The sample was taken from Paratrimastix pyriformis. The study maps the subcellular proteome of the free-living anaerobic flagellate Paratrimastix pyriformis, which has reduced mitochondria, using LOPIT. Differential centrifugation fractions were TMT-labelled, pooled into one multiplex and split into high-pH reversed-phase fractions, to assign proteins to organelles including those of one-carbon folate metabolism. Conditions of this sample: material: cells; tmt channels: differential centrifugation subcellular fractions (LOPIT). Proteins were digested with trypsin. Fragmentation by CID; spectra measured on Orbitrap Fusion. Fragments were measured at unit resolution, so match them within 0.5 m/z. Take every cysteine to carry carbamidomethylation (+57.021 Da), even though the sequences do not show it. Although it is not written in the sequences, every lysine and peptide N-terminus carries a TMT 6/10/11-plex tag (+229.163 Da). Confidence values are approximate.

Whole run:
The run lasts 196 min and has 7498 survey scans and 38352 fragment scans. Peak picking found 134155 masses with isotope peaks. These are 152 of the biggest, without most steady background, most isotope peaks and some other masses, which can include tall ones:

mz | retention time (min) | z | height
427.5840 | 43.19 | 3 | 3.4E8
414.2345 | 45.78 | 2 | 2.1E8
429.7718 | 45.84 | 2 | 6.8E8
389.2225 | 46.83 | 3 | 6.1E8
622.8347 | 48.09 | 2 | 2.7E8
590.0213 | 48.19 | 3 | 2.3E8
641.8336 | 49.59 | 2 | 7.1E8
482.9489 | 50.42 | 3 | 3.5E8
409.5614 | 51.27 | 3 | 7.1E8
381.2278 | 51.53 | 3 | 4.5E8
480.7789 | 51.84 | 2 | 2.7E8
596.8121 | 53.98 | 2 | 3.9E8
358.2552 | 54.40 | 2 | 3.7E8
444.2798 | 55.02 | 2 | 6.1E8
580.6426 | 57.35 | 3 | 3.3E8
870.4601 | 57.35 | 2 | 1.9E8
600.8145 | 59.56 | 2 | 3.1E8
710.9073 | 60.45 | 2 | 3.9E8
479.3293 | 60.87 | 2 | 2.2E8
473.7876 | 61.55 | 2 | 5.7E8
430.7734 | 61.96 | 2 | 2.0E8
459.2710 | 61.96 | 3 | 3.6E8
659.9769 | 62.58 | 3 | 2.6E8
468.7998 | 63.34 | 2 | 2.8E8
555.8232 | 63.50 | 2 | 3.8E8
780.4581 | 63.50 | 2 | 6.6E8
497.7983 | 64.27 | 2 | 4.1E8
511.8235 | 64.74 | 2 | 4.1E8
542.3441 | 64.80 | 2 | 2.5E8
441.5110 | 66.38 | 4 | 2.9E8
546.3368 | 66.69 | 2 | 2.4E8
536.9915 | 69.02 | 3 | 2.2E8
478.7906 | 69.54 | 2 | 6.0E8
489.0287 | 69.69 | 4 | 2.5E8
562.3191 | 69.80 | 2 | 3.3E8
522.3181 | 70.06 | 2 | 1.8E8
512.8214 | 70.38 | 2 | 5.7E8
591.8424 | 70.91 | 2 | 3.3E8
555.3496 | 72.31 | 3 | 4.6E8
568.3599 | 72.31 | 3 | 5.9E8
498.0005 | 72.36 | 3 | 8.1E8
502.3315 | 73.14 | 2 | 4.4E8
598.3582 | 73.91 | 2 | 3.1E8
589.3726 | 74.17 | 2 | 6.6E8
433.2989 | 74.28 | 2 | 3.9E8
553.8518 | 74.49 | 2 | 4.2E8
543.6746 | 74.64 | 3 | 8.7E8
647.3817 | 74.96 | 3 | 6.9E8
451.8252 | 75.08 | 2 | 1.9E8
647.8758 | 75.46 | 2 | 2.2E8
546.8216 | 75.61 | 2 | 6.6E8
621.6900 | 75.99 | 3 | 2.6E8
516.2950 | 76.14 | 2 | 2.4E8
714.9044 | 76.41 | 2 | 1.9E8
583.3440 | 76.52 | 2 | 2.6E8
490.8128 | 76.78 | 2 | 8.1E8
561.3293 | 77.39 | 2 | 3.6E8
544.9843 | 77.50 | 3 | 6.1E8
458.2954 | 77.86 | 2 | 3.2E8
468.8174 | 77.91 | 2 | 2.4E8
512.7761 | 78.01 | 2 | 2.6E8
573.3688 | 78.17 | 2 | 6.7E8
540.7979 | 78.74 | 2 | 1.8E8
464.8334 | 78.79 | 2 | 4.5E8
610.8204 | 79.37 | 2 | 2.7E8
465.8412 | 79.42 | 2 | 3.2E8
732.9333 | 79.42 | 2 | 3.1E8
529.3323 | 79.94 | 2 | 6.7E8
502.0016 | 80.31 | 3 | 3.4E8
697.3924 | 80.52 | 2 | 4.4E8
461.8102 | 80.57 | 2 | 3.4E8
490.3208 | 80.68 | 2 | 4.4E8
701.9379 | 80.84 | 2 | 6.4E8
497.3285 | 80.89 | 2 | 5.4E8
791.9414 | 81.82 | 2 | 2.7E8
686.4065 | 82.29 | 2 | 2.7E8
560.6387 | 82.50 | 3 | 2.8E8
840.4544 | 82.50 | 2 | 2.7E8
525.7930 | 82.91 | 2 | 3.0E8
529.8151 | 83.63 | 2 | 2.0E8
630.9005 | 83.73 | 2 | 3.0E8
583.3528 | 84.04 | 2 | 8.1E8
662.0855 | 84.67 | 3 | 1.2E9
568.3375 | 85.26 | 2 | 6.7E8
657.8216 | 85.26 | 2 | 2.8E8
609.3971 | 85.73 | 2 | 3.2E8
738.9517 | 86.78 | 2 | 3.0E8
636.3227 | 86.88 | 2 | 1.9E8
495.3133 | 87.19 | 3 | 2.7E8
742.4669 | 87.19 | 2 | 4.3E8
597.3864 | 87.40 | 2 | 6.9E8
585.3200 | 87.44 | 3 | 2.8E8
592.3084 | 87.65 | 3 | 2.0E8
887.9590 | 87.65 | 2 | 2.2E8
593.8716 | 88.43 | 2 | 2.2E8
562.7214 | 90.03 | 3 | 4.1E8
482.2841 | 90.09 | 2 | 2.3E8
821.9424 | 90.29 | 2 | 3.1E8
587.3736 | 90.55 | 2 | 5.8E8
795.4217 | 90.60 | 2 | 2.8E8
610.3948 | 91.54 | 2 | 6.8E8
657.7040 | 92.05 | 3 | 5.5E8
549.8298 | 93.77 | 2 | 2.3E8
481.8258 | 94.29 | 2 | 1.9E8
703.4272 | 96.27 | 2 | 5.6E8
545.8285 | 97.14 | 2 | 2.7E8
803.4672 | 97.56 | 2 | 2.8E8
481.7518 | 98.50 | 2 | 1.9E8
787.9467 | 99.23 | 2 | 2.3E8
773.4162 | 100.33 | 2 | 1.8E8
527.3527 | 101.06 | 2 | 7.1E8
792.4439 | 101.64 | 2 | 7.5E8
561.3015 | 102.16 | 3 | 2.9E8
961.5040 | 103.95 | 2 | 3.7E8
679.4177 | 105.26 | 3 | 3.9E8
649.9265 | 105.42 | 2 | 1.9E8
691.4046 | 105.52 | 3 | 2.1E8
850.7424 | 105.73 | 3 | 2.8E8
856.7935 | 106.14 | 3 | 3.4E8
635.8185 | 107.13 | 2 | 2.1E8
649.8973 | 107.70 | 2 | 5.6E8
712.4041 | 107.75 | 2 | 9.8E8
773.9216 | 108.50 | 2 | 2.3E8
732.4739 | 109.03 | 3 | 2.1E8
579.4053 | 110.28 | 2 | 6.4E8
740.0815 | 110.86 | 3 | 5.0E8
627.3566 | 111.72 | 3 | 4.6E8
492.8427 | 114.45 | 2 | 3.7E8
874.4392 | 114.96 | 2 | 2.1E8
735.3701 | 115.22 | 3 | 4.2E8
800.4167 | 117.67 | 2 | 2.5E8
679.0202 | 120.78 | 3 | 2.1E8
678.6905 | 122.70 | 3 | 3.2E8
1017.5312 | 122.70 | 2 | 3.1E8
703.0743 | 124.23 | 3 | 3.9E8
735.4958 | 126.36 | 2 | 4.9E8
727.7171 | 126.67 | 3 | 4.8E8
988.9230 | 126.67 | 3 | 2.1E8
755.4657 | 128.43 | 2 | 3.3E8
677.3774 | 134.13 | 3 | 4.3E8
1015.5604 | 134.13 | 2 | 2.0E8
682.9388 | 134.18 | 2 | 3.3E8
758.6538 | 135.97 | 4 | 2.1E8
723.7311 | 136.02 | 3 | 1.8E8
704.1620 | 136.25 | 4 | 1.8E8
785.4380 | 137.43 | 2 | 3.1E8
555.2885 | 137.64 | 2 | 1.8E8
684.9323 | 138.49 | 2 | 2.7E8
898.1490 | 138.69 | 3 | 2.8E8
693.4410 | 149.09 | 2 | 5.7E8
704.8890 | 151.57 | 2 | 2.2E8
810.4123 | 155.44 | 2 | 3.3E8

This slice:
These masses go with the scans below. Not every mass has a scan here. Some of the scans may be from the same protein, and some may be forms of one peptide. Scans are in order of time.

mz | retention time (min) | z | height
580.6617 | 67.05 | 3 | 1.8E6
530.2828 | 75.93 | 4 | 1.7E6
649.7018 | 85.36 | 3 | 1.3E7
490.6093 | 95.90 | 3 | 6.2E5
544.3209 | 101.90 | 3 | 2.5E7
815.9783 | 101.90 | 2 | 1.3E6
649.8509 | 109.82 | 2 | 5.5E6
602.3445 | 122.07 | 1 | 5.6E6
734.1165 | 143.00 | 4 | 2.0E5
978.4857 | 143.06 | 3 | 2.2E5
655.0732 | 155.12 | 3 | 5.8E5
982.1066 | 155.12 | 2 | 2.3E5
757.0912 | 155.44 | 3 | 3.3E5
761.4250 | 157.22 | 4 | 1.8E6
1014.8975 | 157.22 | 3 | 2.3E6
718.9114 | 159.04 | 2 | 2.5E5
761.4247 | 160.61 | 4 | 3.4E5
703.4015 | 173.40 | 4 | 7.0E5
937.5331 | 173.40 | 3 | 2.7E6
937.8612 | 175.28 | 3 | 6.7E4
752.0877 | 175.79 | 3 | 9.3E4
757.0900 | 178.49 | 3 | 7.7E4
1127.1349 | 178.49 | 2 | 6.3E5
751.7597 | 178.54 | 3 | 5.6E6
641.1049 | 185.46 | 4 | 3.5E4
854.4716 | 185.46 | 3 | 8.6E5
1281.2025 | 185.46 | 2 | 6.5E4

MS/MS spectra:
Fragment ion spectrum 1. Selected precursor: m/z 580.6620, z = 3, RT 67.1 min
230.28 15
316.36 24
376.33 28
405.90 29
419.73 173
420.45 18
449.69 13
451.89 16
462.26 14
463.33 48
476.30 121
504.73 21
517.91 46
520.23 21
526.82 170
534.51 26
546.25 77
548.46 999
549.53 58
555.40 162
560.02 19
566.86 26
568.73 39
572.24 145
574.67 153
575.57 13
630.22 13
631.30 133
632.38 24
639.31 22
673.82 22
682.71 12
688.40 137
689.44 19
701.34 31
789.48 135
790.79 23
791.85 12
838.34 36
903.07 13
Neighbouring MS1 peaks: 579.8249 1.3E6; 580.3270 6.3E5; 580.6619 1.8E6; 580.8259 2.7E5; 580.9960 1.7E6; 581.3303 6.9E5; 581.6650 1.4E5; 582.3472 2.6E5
Best candidate: NIDEHLTGPASK (0.99)
Explained peaks: 376.33 is y1, 463.33 is y2, 534.51 is y3, 631.30 is y4, 688.40 is y5, 789.48 is y6, 520.23 is y8++, 572.24 is b3, 701.34 is b4, 838.34 is b5, 419.73 is b5++, 476.30 is b6++, 526.82 is b7++, 555.40 is b8++, 639.31 is b10++, 517.91 is b7-H2O++, 546.25 is b8-H2O++, 673.82 is b11-H2O++, 574.67 is precursor-H2O+++, 632.38 is y4 iso1, 689.44 is y5 iso1

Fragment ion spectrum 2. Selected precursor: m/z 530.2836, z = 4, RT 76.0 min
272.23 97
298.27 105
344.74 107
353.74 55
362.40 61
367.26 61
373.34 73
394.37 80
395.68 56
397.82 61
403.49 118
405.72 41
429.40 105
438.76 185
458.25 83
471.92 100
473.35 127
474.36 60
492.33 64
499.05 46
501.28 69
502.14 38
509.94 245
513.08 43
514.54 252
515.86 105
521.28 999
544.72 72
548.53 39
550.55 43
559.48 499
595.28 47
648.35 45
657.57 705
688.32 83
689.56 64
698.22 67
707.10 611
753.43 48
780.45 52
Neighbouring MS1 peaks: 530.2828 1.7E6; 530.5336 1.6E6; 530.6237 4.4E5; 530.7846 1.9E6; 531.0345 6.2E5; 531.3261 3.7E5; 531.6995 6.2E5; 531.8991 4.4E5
Best candidate: HIDQAVHSPVVM[+15.9949]TWPR (0.99)
Explained peaks: 272.23 is y2, 458.25 is y3, 501.28 is y8++, 544.72 is y9++, 367.26 is b1, 595.28 is b3, 298.27 is b3++, 515.86 is b7++, 657.57 is b10++, 707.10 is b11++, 471.92 is b11+++, 780.45 is b12++, 688.32 is y5-H2O, 403.49 is y6++ or y10-H2O+++, 559.48 is y4 or b8++

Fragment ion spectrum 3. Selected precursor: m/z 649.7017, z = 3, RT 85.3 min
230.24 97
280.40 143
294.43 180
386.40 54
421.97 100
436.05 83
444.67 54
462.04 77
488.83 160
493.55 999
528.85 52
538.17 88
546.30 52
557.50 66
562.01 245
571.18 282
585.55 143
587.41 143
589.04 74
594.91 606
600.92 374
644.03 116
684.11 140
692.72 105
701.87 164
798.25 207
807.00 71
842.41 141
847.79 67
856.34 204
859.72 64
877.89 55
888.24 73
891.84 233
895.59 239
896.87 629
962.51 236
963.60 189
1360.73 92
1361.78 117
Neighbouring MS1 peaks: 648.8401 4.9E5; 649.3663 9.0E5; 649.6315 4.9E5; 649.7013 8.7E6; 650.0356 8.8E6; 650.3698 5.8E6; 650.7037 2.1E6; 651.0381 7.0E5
Best candidate: KPSVDQNRPMVAF (0.99)
Explained peaks: 962.51 is y8, 589.04 is y10++, 1360.73 is y12, 587.41 is b1, 294.43 is b1++, 386.40 is b3++, 436.05 is b4++, 493.55 is b5++, 557.50 is b6++, 692.72 is b8++, 462.04 is b8+++, 538.17 is b10+++, 856.34 is b11++, 571.18 is b11+++, 891.84 is b12++, 594.91 is b12+++, 546.30 is y5-H2O, 644.03 is precursor-H2O+++

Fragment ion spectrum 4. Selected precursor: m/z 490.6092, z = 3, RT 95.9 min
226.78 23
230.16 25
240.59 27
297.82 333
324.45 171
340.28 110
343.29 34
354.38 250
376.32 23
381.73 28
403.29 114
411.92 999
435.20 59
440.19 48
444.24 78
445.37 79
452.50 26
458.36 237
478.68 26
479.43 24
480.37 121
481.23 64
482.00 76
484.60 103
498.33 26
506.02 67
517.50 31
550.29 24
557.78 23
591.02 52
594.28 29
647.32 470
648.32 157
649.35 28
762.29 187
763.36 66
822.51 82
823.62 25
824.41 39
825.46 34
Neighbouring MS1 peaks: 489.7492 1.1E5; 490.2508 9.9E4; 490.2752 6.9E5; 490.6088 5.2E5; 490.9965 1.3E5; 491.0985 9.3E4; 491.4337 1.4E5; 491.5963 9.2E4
Best candidate: LHNLDPDFLR selected as M+1 (0.99)
Explained peaks: 435.20 is y3, 550.29 is y4, 647.32 is y5, 324.45 is y5++, 762.29 is y6, 381.73 is y6++, 343.29 is b1, 480.37 is b2, 594.28 is b3, 297.82 is b3++, 354.38 is b4++, 822.51 is b5, 411.92 is b5++, 484.60 is precursor-H2O+++, 648.32 is y5 iso1, 763.36 is y6 iso1, 823.62 is b5 iso1

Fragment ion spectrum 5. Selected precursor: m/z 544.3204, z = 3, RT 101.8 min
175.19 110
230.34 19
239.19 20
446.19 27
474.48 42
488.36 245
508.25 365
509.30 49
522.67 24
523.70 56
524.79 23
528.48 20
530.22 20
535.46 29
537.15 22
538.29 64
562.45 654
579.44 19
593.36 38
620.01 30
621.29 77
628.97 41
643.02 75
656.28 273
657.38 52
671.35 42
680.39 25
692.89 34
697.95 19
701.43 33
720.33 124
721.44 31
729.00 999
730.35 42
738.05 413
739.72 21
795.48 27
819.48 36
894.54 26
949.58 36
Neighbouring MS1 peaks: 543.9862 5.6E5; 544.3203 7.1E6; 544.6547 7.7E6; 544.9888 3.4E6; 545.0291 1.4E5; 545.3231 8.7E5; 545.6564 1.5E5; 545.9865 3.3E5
Best candidate: YDLVVRPLVGDR (0.99)
Explained peaks: 175.19 is y1, 446.19 is y4, 656.28 is y6, 562.45 is y10++, 620.01 is y11++, 508.25 is b2, 621.29 is b3, 720.33 is b4, 819.48 is b5, 488.36 is b6++, 643.02 is b9++, 671.35 is b10++, 729.00 is b11++, 509.30 is b2 iso1, 657.38 is y6 iso1, 721.44 is b4 iso1

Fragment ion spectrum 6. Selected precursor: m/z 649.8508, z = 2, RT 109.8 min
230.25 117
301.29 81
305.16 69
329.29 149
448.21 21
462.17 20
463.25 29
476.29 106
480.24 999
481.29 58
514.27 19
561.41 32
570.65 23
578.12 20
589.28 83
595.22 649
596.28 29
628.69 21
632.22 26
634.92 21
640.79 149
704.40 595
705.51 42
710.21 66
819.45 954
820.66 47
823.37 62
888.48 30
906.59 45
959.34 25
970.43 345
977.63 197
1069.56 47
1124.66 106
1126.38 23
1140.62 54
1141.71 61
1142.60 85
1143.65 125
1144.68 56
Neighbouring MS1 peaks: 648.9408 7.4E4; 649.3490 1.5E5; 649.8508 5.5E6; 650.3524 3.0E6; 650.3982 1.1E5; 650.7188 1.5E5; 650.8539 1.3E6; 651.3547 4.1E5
Best candidate: VFIDDSAFR (0.99)
Explained peaks: 480.24 is y4, 595.22 is y5, 710.21 is y6, 823.37 is y7, 970.43 is y8, 329.29 is b1, 476.29 is b2, 589.28 is b3, 704.40 is b4, 819.45 is b5, 906.59 is b6, 977.63 is b7, 1124.66 is b8, 305.16 is y2-NH3, 462.17 is y4-H2O, 463.25 is y4-NH3, 888.48 is b6-H2O, 301.29 is a1, 448.21 is a2, 561.41 is a3, 640.79 is precursor-H2O++, 481.29 is y4 iso1, 596.28 is y5 iso1, 705.51 is b4 iso1

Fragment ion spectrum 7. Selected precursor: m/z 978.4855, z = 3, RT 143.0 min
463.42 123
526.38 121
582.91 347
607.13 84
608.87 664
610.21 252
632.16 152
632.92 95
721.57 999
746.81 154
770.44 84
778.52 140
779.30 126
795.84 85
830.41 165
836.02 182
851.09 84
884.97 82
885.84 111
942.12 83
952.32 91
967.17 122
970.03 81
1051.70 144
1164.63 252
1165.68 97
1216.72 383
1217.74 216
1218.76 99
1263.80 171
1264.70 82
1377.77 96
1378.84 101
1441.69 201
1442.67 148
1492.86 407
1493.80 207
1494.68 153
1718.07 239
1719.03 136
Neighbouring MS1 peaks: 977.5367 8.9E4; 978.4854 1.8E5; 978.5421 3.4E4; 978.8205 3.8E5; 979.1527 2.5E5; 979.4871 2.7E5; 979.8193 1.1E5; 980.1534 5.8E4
Best candidate: IFGCACLIVNDPQPCEGYFSK (0.99)
Explained peaks: 463.42 is y2, 830.41 is y5, 1216.72 is y8, 608.87 is y8++, 1441.69 is y10, 721.57 is y10++, 836.02 is y12++, 885.84 is y13++, 942.12 is y14++, 778.52 is b5, 1051.70 is b7, 526.38 is b7++, 1164.63 is b8, 582.91 is b8++, 1263.80 is b9, 1377.77 is b10, 1492.86 is b11, 746.81 is b11++, 795.84 is b12++, 1718.07 is b13, 1165.68 is b8 iso1, 1217.74 is y8 iso1, 1264.70 is b9 iso1, 1378.84 is b10 iso1, 1442.67 is y10 iso1, 1493.80 is b11 iso1, 1719.03 is b13 iso1

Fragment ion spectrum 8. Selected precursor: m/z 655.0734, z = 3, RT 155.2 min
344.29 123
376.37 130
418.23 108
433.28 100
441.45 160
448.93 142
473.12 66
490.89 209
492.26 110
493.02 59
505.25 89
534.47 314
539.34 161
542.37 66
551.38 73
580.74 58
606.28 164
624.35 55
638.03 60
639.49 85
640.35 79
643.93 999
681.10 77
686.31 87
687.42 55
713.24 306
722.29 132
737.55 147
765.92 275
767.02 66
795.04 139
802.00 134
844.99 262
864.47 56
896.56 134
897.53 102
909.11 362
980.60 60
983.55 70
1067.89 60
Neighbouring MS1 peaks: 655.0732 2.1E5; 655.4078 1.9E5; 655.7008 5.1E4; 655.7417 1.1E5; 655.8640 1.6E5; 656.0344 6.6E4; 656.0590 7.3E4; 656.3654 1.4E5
Best candidate: SLLPVAAVSPLFYK (0.90)
Explained peaks: 376.37 is y1, 539.34 is y2, 686.31 is y3, 896.56 is y5, 448.93 is y5++, 983.55 is y6, 492.26 is y6++, 441.45 is b7++, 980.60 is b8, 490.89 is b8++, 1067.89 is b9, 534.47 is b9++, 639.49 is b11++, 713.24 is b12++

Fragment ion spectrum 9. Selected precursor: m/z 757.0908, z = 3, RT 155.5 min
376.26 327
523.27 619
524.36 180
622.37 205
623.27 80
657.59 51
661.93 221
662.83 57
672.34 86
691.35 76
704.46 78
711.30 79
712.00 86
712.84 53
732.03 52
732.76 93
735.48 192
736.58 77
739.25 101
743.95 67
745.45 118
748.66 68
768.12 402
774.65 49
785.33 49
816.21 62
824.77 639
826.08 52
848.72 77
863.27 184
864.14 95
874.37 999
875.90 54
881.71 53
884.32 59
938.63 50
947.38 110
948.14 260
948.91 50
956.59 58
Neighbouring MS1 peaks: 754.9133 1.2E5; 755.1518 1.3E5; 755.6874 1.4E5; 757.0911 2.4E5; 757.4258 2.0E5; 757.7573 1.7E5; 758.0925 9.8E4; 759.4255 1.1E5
Best candidate: EIDEFPTNM[+15.9949]VLLVFK (0.99)
Explained peaks: 376.26 is y1, 523.27 is y2, 622.37 is y3, 735.48 is y4, 848.72 is y5, 863.27 is b5, 661.93 is b9++, 711.30 is b10++, 768.12 is b11++, 824.77 is b12++, 874.37 is b13++, 938.63 is b14-H2O++, 524.36 is y2 iso1, 623.27 is y3 iso1, 736.58 is y4 iso1, 864.14 is b5 iso1

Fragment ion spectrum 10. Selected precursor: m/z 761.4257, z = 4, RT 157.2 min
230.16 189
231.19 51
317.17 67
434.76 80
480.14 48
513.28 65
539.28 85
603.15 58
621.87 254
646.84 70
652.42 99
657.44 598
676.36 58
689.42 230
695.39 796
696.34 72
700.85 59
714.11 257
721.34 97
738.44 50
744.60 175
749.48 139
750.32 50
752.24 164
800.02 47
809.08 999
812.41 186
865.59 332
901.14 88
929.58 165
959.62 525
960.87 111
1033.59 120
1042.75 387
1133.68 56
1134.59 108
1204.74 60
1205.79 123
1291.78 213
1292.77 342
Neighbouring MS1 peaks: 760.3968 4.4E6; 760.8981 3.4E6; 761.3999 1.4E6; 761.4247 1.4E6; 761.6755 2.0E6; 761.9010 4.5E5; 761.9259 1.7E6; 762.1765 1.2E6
Best candidate: VPILCFPEGALTN[+0.9840]GEQALLLYHK (0.90)
Explained peaks: 513.28 is y2, 676.36 is y3, 700.85 is y10++, 809.08 is y12++, 865.59 is y13++, 901.14 is y14++, 929.58 is y15++, 1042.75 is y17++, 695.39 is y17+++, 744.60 is y18+++, 539.28 is b3, 652.42 is b4, 812.41 is b5, 959.62 is b6, 621.87 is b9++, 714.11 is b11++, 749.48 is y11-H2O++, 800.02 is y12-H2O++, 1033.59 is y17-H2O++

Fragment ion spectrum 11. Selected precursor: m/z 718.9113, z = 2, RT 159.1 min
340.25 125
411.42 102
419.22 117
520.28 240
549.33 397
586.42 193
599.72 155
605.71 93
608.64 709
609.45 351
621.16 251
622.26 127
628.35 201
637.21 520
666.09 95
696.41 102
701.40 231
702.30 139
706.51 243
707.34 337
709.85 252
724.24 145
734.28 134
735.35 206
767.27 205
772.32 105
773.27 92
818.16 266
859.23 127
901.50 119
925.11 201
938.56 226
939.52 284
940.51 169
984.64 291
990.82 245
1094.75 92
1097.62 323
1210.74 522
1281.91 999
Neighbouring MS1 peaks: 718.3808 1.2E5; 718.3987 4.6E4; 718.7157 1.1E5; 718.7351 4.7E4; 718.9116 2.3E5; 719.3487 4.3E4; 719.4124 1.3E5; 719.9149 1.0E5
Best candidate: IFSFPYLLAH (0.98)
Explained peaks: 340.25 is y3, 1094.75 is y9, 724.24 is b4, 984.64 is b6, 1097.62 is b7, 1210.74 is b8, 1281.91 is b9, 706.51 is b4-H2O, 549.33 is a3, 696.41 is a4, 709.85 is precursor-H2O++

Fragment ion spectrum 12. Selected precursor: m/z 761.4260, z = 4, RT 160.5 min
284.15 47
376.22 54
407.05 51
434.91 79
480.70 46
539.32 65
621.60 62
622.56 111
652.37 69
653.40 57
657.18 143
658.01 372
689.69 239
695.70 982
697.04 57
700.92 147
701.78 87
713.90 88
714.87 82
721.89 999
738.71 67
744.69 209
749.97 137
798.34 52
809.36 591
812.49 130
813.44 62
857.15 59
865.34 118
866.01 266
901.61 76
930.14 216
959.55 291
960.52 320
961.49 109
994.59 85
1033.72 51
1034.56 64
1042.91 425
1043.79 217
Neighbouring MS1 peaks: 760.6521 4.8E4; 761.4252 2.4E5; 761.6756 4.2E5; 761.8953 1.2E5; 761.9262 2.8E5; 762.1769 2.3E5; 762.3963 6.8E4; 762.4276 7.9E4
The same precursor as scan 10, but 3 min later. Recurring here: scan 10's b6, b11++, y10++, y12++, y13++, y17++, y17+++ and y18+++.
Best candidate: VPILCFPEGALTN[+0.9840]GEQALLLYHK (0.80)
Explained peaks: 376.22 is y1, 700.92 is y10++, 809.36 is y12++, 865.34 is y13++, 1042.91 is y17++, 695.70 is y17+++, 744.69 is y18+++, 539.32 is b3, 652.37 is b4, 812.49 is b5, 959.55 is b6, 713.90 is b11++, 1033.72 is y17-H2O++, 813.44 is b5 iso1

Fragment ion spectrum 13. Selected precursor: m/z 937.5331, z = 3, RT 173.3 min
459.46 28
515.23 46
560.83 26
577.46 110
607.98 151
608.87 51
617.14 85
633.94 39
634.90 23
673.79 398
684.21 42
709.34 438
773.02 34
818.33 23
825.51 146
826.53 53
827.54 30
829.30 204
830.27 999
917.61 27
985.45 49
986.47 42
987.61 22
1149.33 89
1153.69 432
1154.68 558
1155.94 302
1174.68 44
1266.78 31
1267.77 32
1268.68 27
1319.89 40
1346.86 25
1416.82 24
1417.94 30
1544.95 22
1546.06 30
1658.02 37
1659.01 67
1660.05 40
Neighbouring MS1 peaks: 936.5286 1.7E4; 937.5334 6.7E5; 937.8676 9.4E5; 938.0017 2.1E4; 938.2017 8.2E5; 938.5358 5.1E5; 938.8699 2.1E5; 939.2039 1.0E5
Best candidate: LQIYAVDSLLAQLPACPNVQLVR (0.90)
Explained peaks: 515.23 is y4, 825.51 is y7, 985.45 is y8, 1153.69 is y10, 577.46 is y10++, 1266.78 is y11, 633.94 is y11++, 818.33 is b5, 917.61 is b6, 617.14 is b9++, 673.79 is b10++, 1416.82 is b11, 709.34 is b11++, 1544.95 is b12, 773.02 is b12++, 1658.02 is b13, 829.30 is b13++, 607.98 is b9-H2O++, 826.53 is y7 iso1

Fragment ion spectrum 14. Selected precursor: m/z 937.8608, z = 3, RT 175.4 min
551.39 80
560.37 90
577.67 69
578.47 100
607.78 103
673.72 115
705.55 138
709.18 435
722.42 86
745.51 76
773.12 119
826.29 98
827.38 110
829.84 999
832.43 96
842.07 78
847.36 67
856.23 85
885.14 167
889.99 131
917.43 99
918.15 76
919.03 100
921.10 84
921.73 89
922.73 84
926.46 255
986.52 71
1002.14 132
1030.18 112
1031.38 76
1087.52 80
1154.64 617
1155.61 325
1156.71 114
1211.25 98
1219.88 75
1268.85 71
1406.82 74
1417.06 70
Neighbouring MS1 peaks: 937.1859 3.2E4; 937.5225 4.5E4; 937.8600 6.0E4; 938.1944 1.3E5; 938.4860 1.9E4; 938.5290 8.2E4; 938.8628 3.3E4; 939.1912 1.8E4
Best candidate: LQIYAVDSLLAQLPACPNVQ[+0.9840]LVR (0.45) / LQIYAVDSLLAQLPACPN[+0.9840]VQLVR (0.40)
The site of the modification is ambiguous.
Explained peaks, assuming the first: 826.29 is y7, 986.52 is y8, 1154.64 is y10, 577.67 is y10++, 847.36 is y15++, 917.43 is b6, 560.37 is b8++, 709.18 is b11++, 773.12 is b12++, 829.84 is b13++, 1155.61 is y10 iso1

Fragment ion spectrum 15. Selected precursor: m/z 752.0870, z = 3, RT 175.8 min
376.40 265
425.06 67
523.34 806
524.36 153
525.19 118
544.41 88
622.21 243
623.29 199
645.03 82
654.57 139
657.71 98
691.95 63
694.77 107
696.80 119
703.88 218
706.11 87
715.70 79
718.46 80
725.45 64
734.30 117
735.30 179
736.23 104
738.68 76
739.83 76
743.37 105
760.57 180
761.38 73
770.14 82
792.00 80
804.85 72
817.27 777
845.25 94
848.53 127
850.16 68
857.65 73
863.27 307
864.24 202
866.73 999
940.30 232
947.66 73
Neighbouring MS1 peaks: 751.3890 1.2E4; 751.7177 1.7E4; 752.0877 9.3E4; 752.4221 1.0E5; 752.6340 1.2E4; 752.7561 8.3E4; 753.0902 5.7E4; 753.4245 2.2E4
Against scan 9, the neutral mass is about 15.01 Da lighter. Shared peaks include scan 9's b5, y1, y2, y3, y4 and y5. Moved by the same mass, divided by the ion's charge: scan 9's b9++ to 654.57, b10++ to 703.88, b11++ to 760.57, b12++ to 817.27, b13++ to 866.73.
Best candidate: EIDEFPTN[+0.9840]MVLLVFK (0.90)
Explained peaks: 376.40 is y1, 523.34 is y2, 622.21 is y3, 735.30 is y4, 848.53 is y5, 947.66 is y6, 696.80 is y10++, 770.14 is y11++, 863.27 is b5, 654.57 is b9++, 703.88 is b10++, 760.57 is b11++, 817.27 is b12++, 866.73 is b13++, 718.46 is y4-NH3, 845.25 is b5-H2O, 694.77 is b10-H2O++, 524.36 is y2 iso1, 736.23 is y4 iso1, 864.24 is b5 iso1

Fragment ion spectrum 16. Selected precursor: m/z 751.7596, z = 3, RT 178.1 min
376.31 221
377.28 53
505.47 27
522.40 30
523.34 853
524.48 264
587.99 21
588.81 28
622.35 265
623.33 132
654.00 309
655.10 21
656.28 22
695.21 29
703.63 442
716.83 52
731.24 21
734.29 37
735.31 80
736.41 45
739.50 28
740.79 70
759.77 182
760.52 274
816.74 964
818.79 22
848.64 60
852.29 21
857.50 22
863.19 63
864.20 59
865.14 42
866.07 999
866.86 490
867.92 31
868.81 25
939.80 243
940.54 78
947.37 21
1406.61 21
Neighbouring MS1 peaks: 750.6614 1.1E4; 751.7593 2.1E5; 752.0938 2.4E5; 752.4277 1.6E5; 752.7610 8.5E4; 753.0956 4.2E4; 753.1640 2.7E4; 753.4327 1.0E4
Relative to scan 15, this peptide measures about 0.98 Da lighter. The peaks in common include scan 15's b10++, y1, y2, y3, y4 and y5.
Best candidate: EIDEFPTNMVLLVFK (0.99)
Explained peaks: 376.31 is y1, 523.34 is y2, 622.35 is y3, 735.31 is y4, 848.64 is y5, 654.00 is b9++, 703.63 is b10++, 759.77 is b11++, 816.74 is b12++, 866.07 is b13++, 505.47 is y2-H2O, 522.40 is b7-H2O++, 939.80 is b14++ or y14-NH3++, 377.28 is y1 iso1, 524.48 is y2 iso1, 623.33 is y3 iso1, 736.41 is y4 iso1

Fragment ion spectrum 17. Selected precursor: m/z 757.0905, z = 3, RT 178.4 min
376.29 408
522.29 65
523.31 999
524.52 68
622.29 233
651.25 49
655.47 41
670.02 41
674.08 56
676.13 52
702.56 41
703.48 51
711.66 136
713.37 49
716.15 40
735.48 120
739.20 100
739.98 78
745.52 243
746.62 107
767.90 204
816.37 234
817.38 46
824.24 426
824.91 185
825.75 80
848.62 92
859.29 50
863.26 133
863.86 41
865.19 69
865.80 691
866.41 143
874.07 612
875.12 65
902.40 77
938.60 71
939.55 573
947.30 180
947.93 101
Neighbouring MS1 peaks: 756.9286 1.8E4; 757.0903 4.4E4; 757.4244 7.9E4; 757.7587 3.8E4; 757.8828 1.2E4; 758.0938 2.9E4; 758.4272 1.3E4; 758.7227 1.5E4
The same precursor as scan 9, but 23 min later. The peaks in common include that scan's b10++, b11++, b13++, y1, y2, y3, y4 and y5.
Best candidate: EIDEFPTNM[+15.9949]VLLVFK (0.99)
Explained peaks: 376.29 is y1, 523.31 is y2, 622.29 is y3, 735.48 is y4, 848.62 is y5, 655.47 is y9++, 716.15 is b4, 863.26 is b5, 711.66 is b10++, 767.90 is b11++, 824.24 is b12++, 874.07 is b13++, 522.29 is b7-H2O++, 938.60 is b14-H2O++

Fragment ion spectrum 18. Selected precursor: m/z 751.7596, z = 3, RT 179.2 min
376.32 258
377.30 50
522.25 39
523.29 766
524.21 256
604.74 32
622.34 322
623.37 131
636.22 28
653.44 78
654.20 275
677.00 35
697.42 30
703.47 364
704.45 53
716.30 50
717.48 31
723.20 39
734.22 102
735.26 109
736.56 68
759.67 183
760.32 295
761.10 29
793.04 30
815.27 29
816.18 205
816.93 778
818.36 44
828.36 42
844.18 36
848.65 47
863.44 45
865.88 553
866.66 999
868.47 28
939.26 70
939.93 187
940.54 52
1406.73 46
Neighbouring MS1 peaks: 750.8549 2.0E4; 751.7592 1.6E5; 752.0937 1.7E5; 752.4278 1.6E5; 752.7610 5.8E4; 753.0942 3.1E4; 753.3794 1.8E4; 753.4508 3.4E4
Same precursor as scan 16. The peaks in common include scan 16's b11++, b12++, b13++, y1, y2, y3, y4 and y5.
Best candidate: EIDEFPTNMVLLVFK (0.99)
Explained peaks: 376.32 is y1, 523.29 is y2, 622.34 is y3, 735.26 is y4, 848.65 is y5, 716.30 is b4, 863.44 is b5, 654.20 is b9++, 703.47 is b10++, 759.67 is b11++, 816.93 is b12++, 865.88 is b13++, 939.93 is b14++, 522.25 is b7-H2O++, 377.30 is y1 iso1, 524.21 is y2 iso1, 623.37 is y3 iso1

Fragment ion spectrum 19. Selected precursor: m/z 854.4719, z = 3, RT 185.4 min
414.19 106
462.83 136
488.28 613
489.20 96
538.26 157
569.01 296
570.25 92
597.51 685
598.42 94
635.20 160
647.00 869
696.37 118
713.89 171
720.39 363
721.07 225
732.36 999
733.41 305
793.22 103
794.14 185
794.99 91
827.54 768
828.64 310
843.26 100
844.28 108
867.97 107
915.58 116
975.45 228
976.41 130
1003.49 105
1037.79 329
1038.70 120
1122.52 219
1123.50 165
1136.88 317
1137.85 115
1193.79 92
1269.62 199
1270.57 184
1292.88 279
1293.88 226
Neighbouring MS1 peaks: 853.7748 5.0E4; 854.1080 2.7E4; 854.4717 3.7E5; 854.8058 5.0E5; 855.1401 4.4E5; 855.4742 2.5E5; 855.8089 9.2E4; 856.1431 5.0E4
Best candidate: ALGVGSLPIVGVFFDQPFPTDR (0.99)
Explained peaks: 488.28 is y4, 732.36 is y6, 975.45 is y8, 1122.52 is y9, 1269.62 is y10, 867.97 is y15++, 827.54 is b7, 462.83 is b8++, 569.01 is b10++, 1193.79 is b11, 597.51 is b11++, 1292.88 is b12, 647.00 is b12++, 720.39 is b13++, 794.14 is b14++, 1037.79 is b18++, 696.37 is b6-H2O, 414.19 is b2 or b7++, 635.20 is y5 or y10++, 915.58 is b16++ or y16-H2O++, 1136.88 is b20++ or b10, 489.20 is y4 iso1, 733.41 is y6 iso1, 828.64 is b7 iso1, 976.41 is y8 iso1, 1123.50 is y9 iso1, 1270.57 is y10 iso1, 1293.88 is b12 iso1

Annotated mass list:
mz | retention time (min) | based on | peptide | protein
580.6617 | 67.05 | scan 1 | NIDEHLTGPASK | Ancient ubiquitous protein 1 (A0ABQ8U8M9)
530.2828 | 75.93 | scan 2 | HIDQAVHSPVVM[+15.9949]TWPR | RING-type domain-containing protein (A0ABQ8UFE7)
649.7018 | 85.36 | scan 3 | KPSVDQNRPMVAF | RING-type domain-containing protein (A0ABQ8UFE7)
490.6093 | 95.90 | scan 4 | LHNLDPDFLR selected as M+1 | RING-type domain-containing protein (A0ABQ8UFE7)
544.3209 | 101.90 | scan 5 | YDLVVRPLVGDR | RING-type domain-containing protein (A0ABQ8UFE7)
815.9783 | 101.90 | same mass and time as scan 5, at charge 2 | YDLVVRPLVGDR | RING-type domain-containing protein (A0ABQ8UFE7)
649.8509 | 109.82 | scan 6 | VFIDDSAFR | RING-type domain-containing protein (A0ABQ8UFE7)
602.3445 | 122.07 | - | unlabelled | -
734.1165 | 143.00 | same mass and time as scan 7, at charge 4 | IFGCACLIVNDPQPCEGYFSK | RING-type domain-containing protein (A0ABQ8UFE7)
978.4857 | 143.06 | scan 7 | IFGCACLIVNDPQPCEGYFSK | RING-type domain-containing protein (A0ABQ8UFE7)
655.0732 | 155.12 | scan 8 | SLLPVAAVSPLFYK | Ancient ubiquitous protein 1 (A0ABQ8U8M9)
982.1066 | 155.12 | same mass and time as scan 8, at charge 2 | SLLPVAAVSPLFYK | Ancient ubiquitous protein 1 (A0ABQ8U8M9)
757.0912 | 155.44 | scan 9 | EIDEFPTNM[+15.9949]VLLVFK | RING-type domain-containing protein (A0ABQ8UFE7)
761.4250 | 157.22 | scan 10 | VPILCFPEGALTN[+0.9840]GEQALLLYHK | Ancient ubiquitous protein 1 (A0ABQ8U8M9)
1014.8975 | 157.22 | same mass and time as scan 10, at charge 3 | VPILCFPEGALTN[+0.9840]GEQALLLYHK | Ancient ubiquitous protein 1 (A0ABQ8U8M9)
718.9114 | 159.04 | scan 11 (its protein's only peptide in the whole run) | IFSFPYLLAH | Uncharacterized protein (A0ABQ8U3Z9) (rests on one peptide)
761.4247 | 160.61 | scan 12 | VPILCFPEGALTN[+0.9840]GEQALLLYHK (uncertain) | Ancient ubiquitous protein 1 (A0ABQ8U8M9), if the peptide is right
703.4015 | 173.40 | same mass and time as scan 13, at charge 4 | LQIYAVDSLLAQLPACPNVQLVR | RING-type domain-containing protein (A0ABQ8UFE7)
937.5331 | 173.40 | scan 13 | LQIYAVDSLLAQLPACPNVQLVR | RING-type domain-containing protein (A0ABQ8UFE7)
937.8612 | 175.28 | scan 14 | LQIYAVDSLLAQLPACPNVQ[+0.9840]LVR (site uncertain) | RING-type domain-containing protein (A0ABQ8UFE7)
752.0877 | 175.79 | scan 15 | EIDEFPTN[+0.9840]MVLLVFK | RING-type domain-containing protein (A0ABQ8UFE7)
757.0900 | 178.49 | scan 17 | EIDEFPTNM[+15.9949]VLLVFK | RING-type domain-containing protein (A0ABQ8UFE7)
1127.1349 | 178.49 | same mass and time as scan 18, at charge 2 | EIDEFPTNMVLLVFK | RING-type domain-containing protein (A0ABQ8UFE7)
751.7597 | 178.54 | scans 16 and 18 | EIDEFPTNMVLLVFK | RING-type domain-containing protein (A0ABQ8UFE7)
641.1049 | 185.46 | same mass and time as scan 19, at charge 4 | ALGVGSLPIVGVFFDQPFPTDR | RING-type domain-containing protein (A0ABQ8UFE7)
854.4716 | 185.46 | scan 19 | ALGVGSLPIVGVFFDQPFPTDR | RING-type domain-containing protein (A0ABQ8UFE7)
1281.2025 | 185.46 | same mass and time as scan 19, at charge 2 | ALGVGSLPIVGVFFDQPFPTDR | RING-type domain-containing protein (A0ABQ8UFE7)

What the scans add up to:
- Scans 1, 8 and 10: 3 peptides of Ancient ubiquitous protein 1 (PAPYR_10514, A0ABQ8U8M9). These scans cover residues 117-130 and 158-192 of its 350 residues. Scan 12 may belong here too.
- Scans 2, 3, 4, 5, 6, 7, 9, 13, 14, 15, 16, 17, 18 and 19: 9 peptides of RING-type domain-containing protein (PAPYR_6404, A0ABQ8UFE7). These scans cover residues 38-46, 71-103, 202-211, 491-513, 563-584, 594-609, 620-634 and 697-709 of its 848 residues.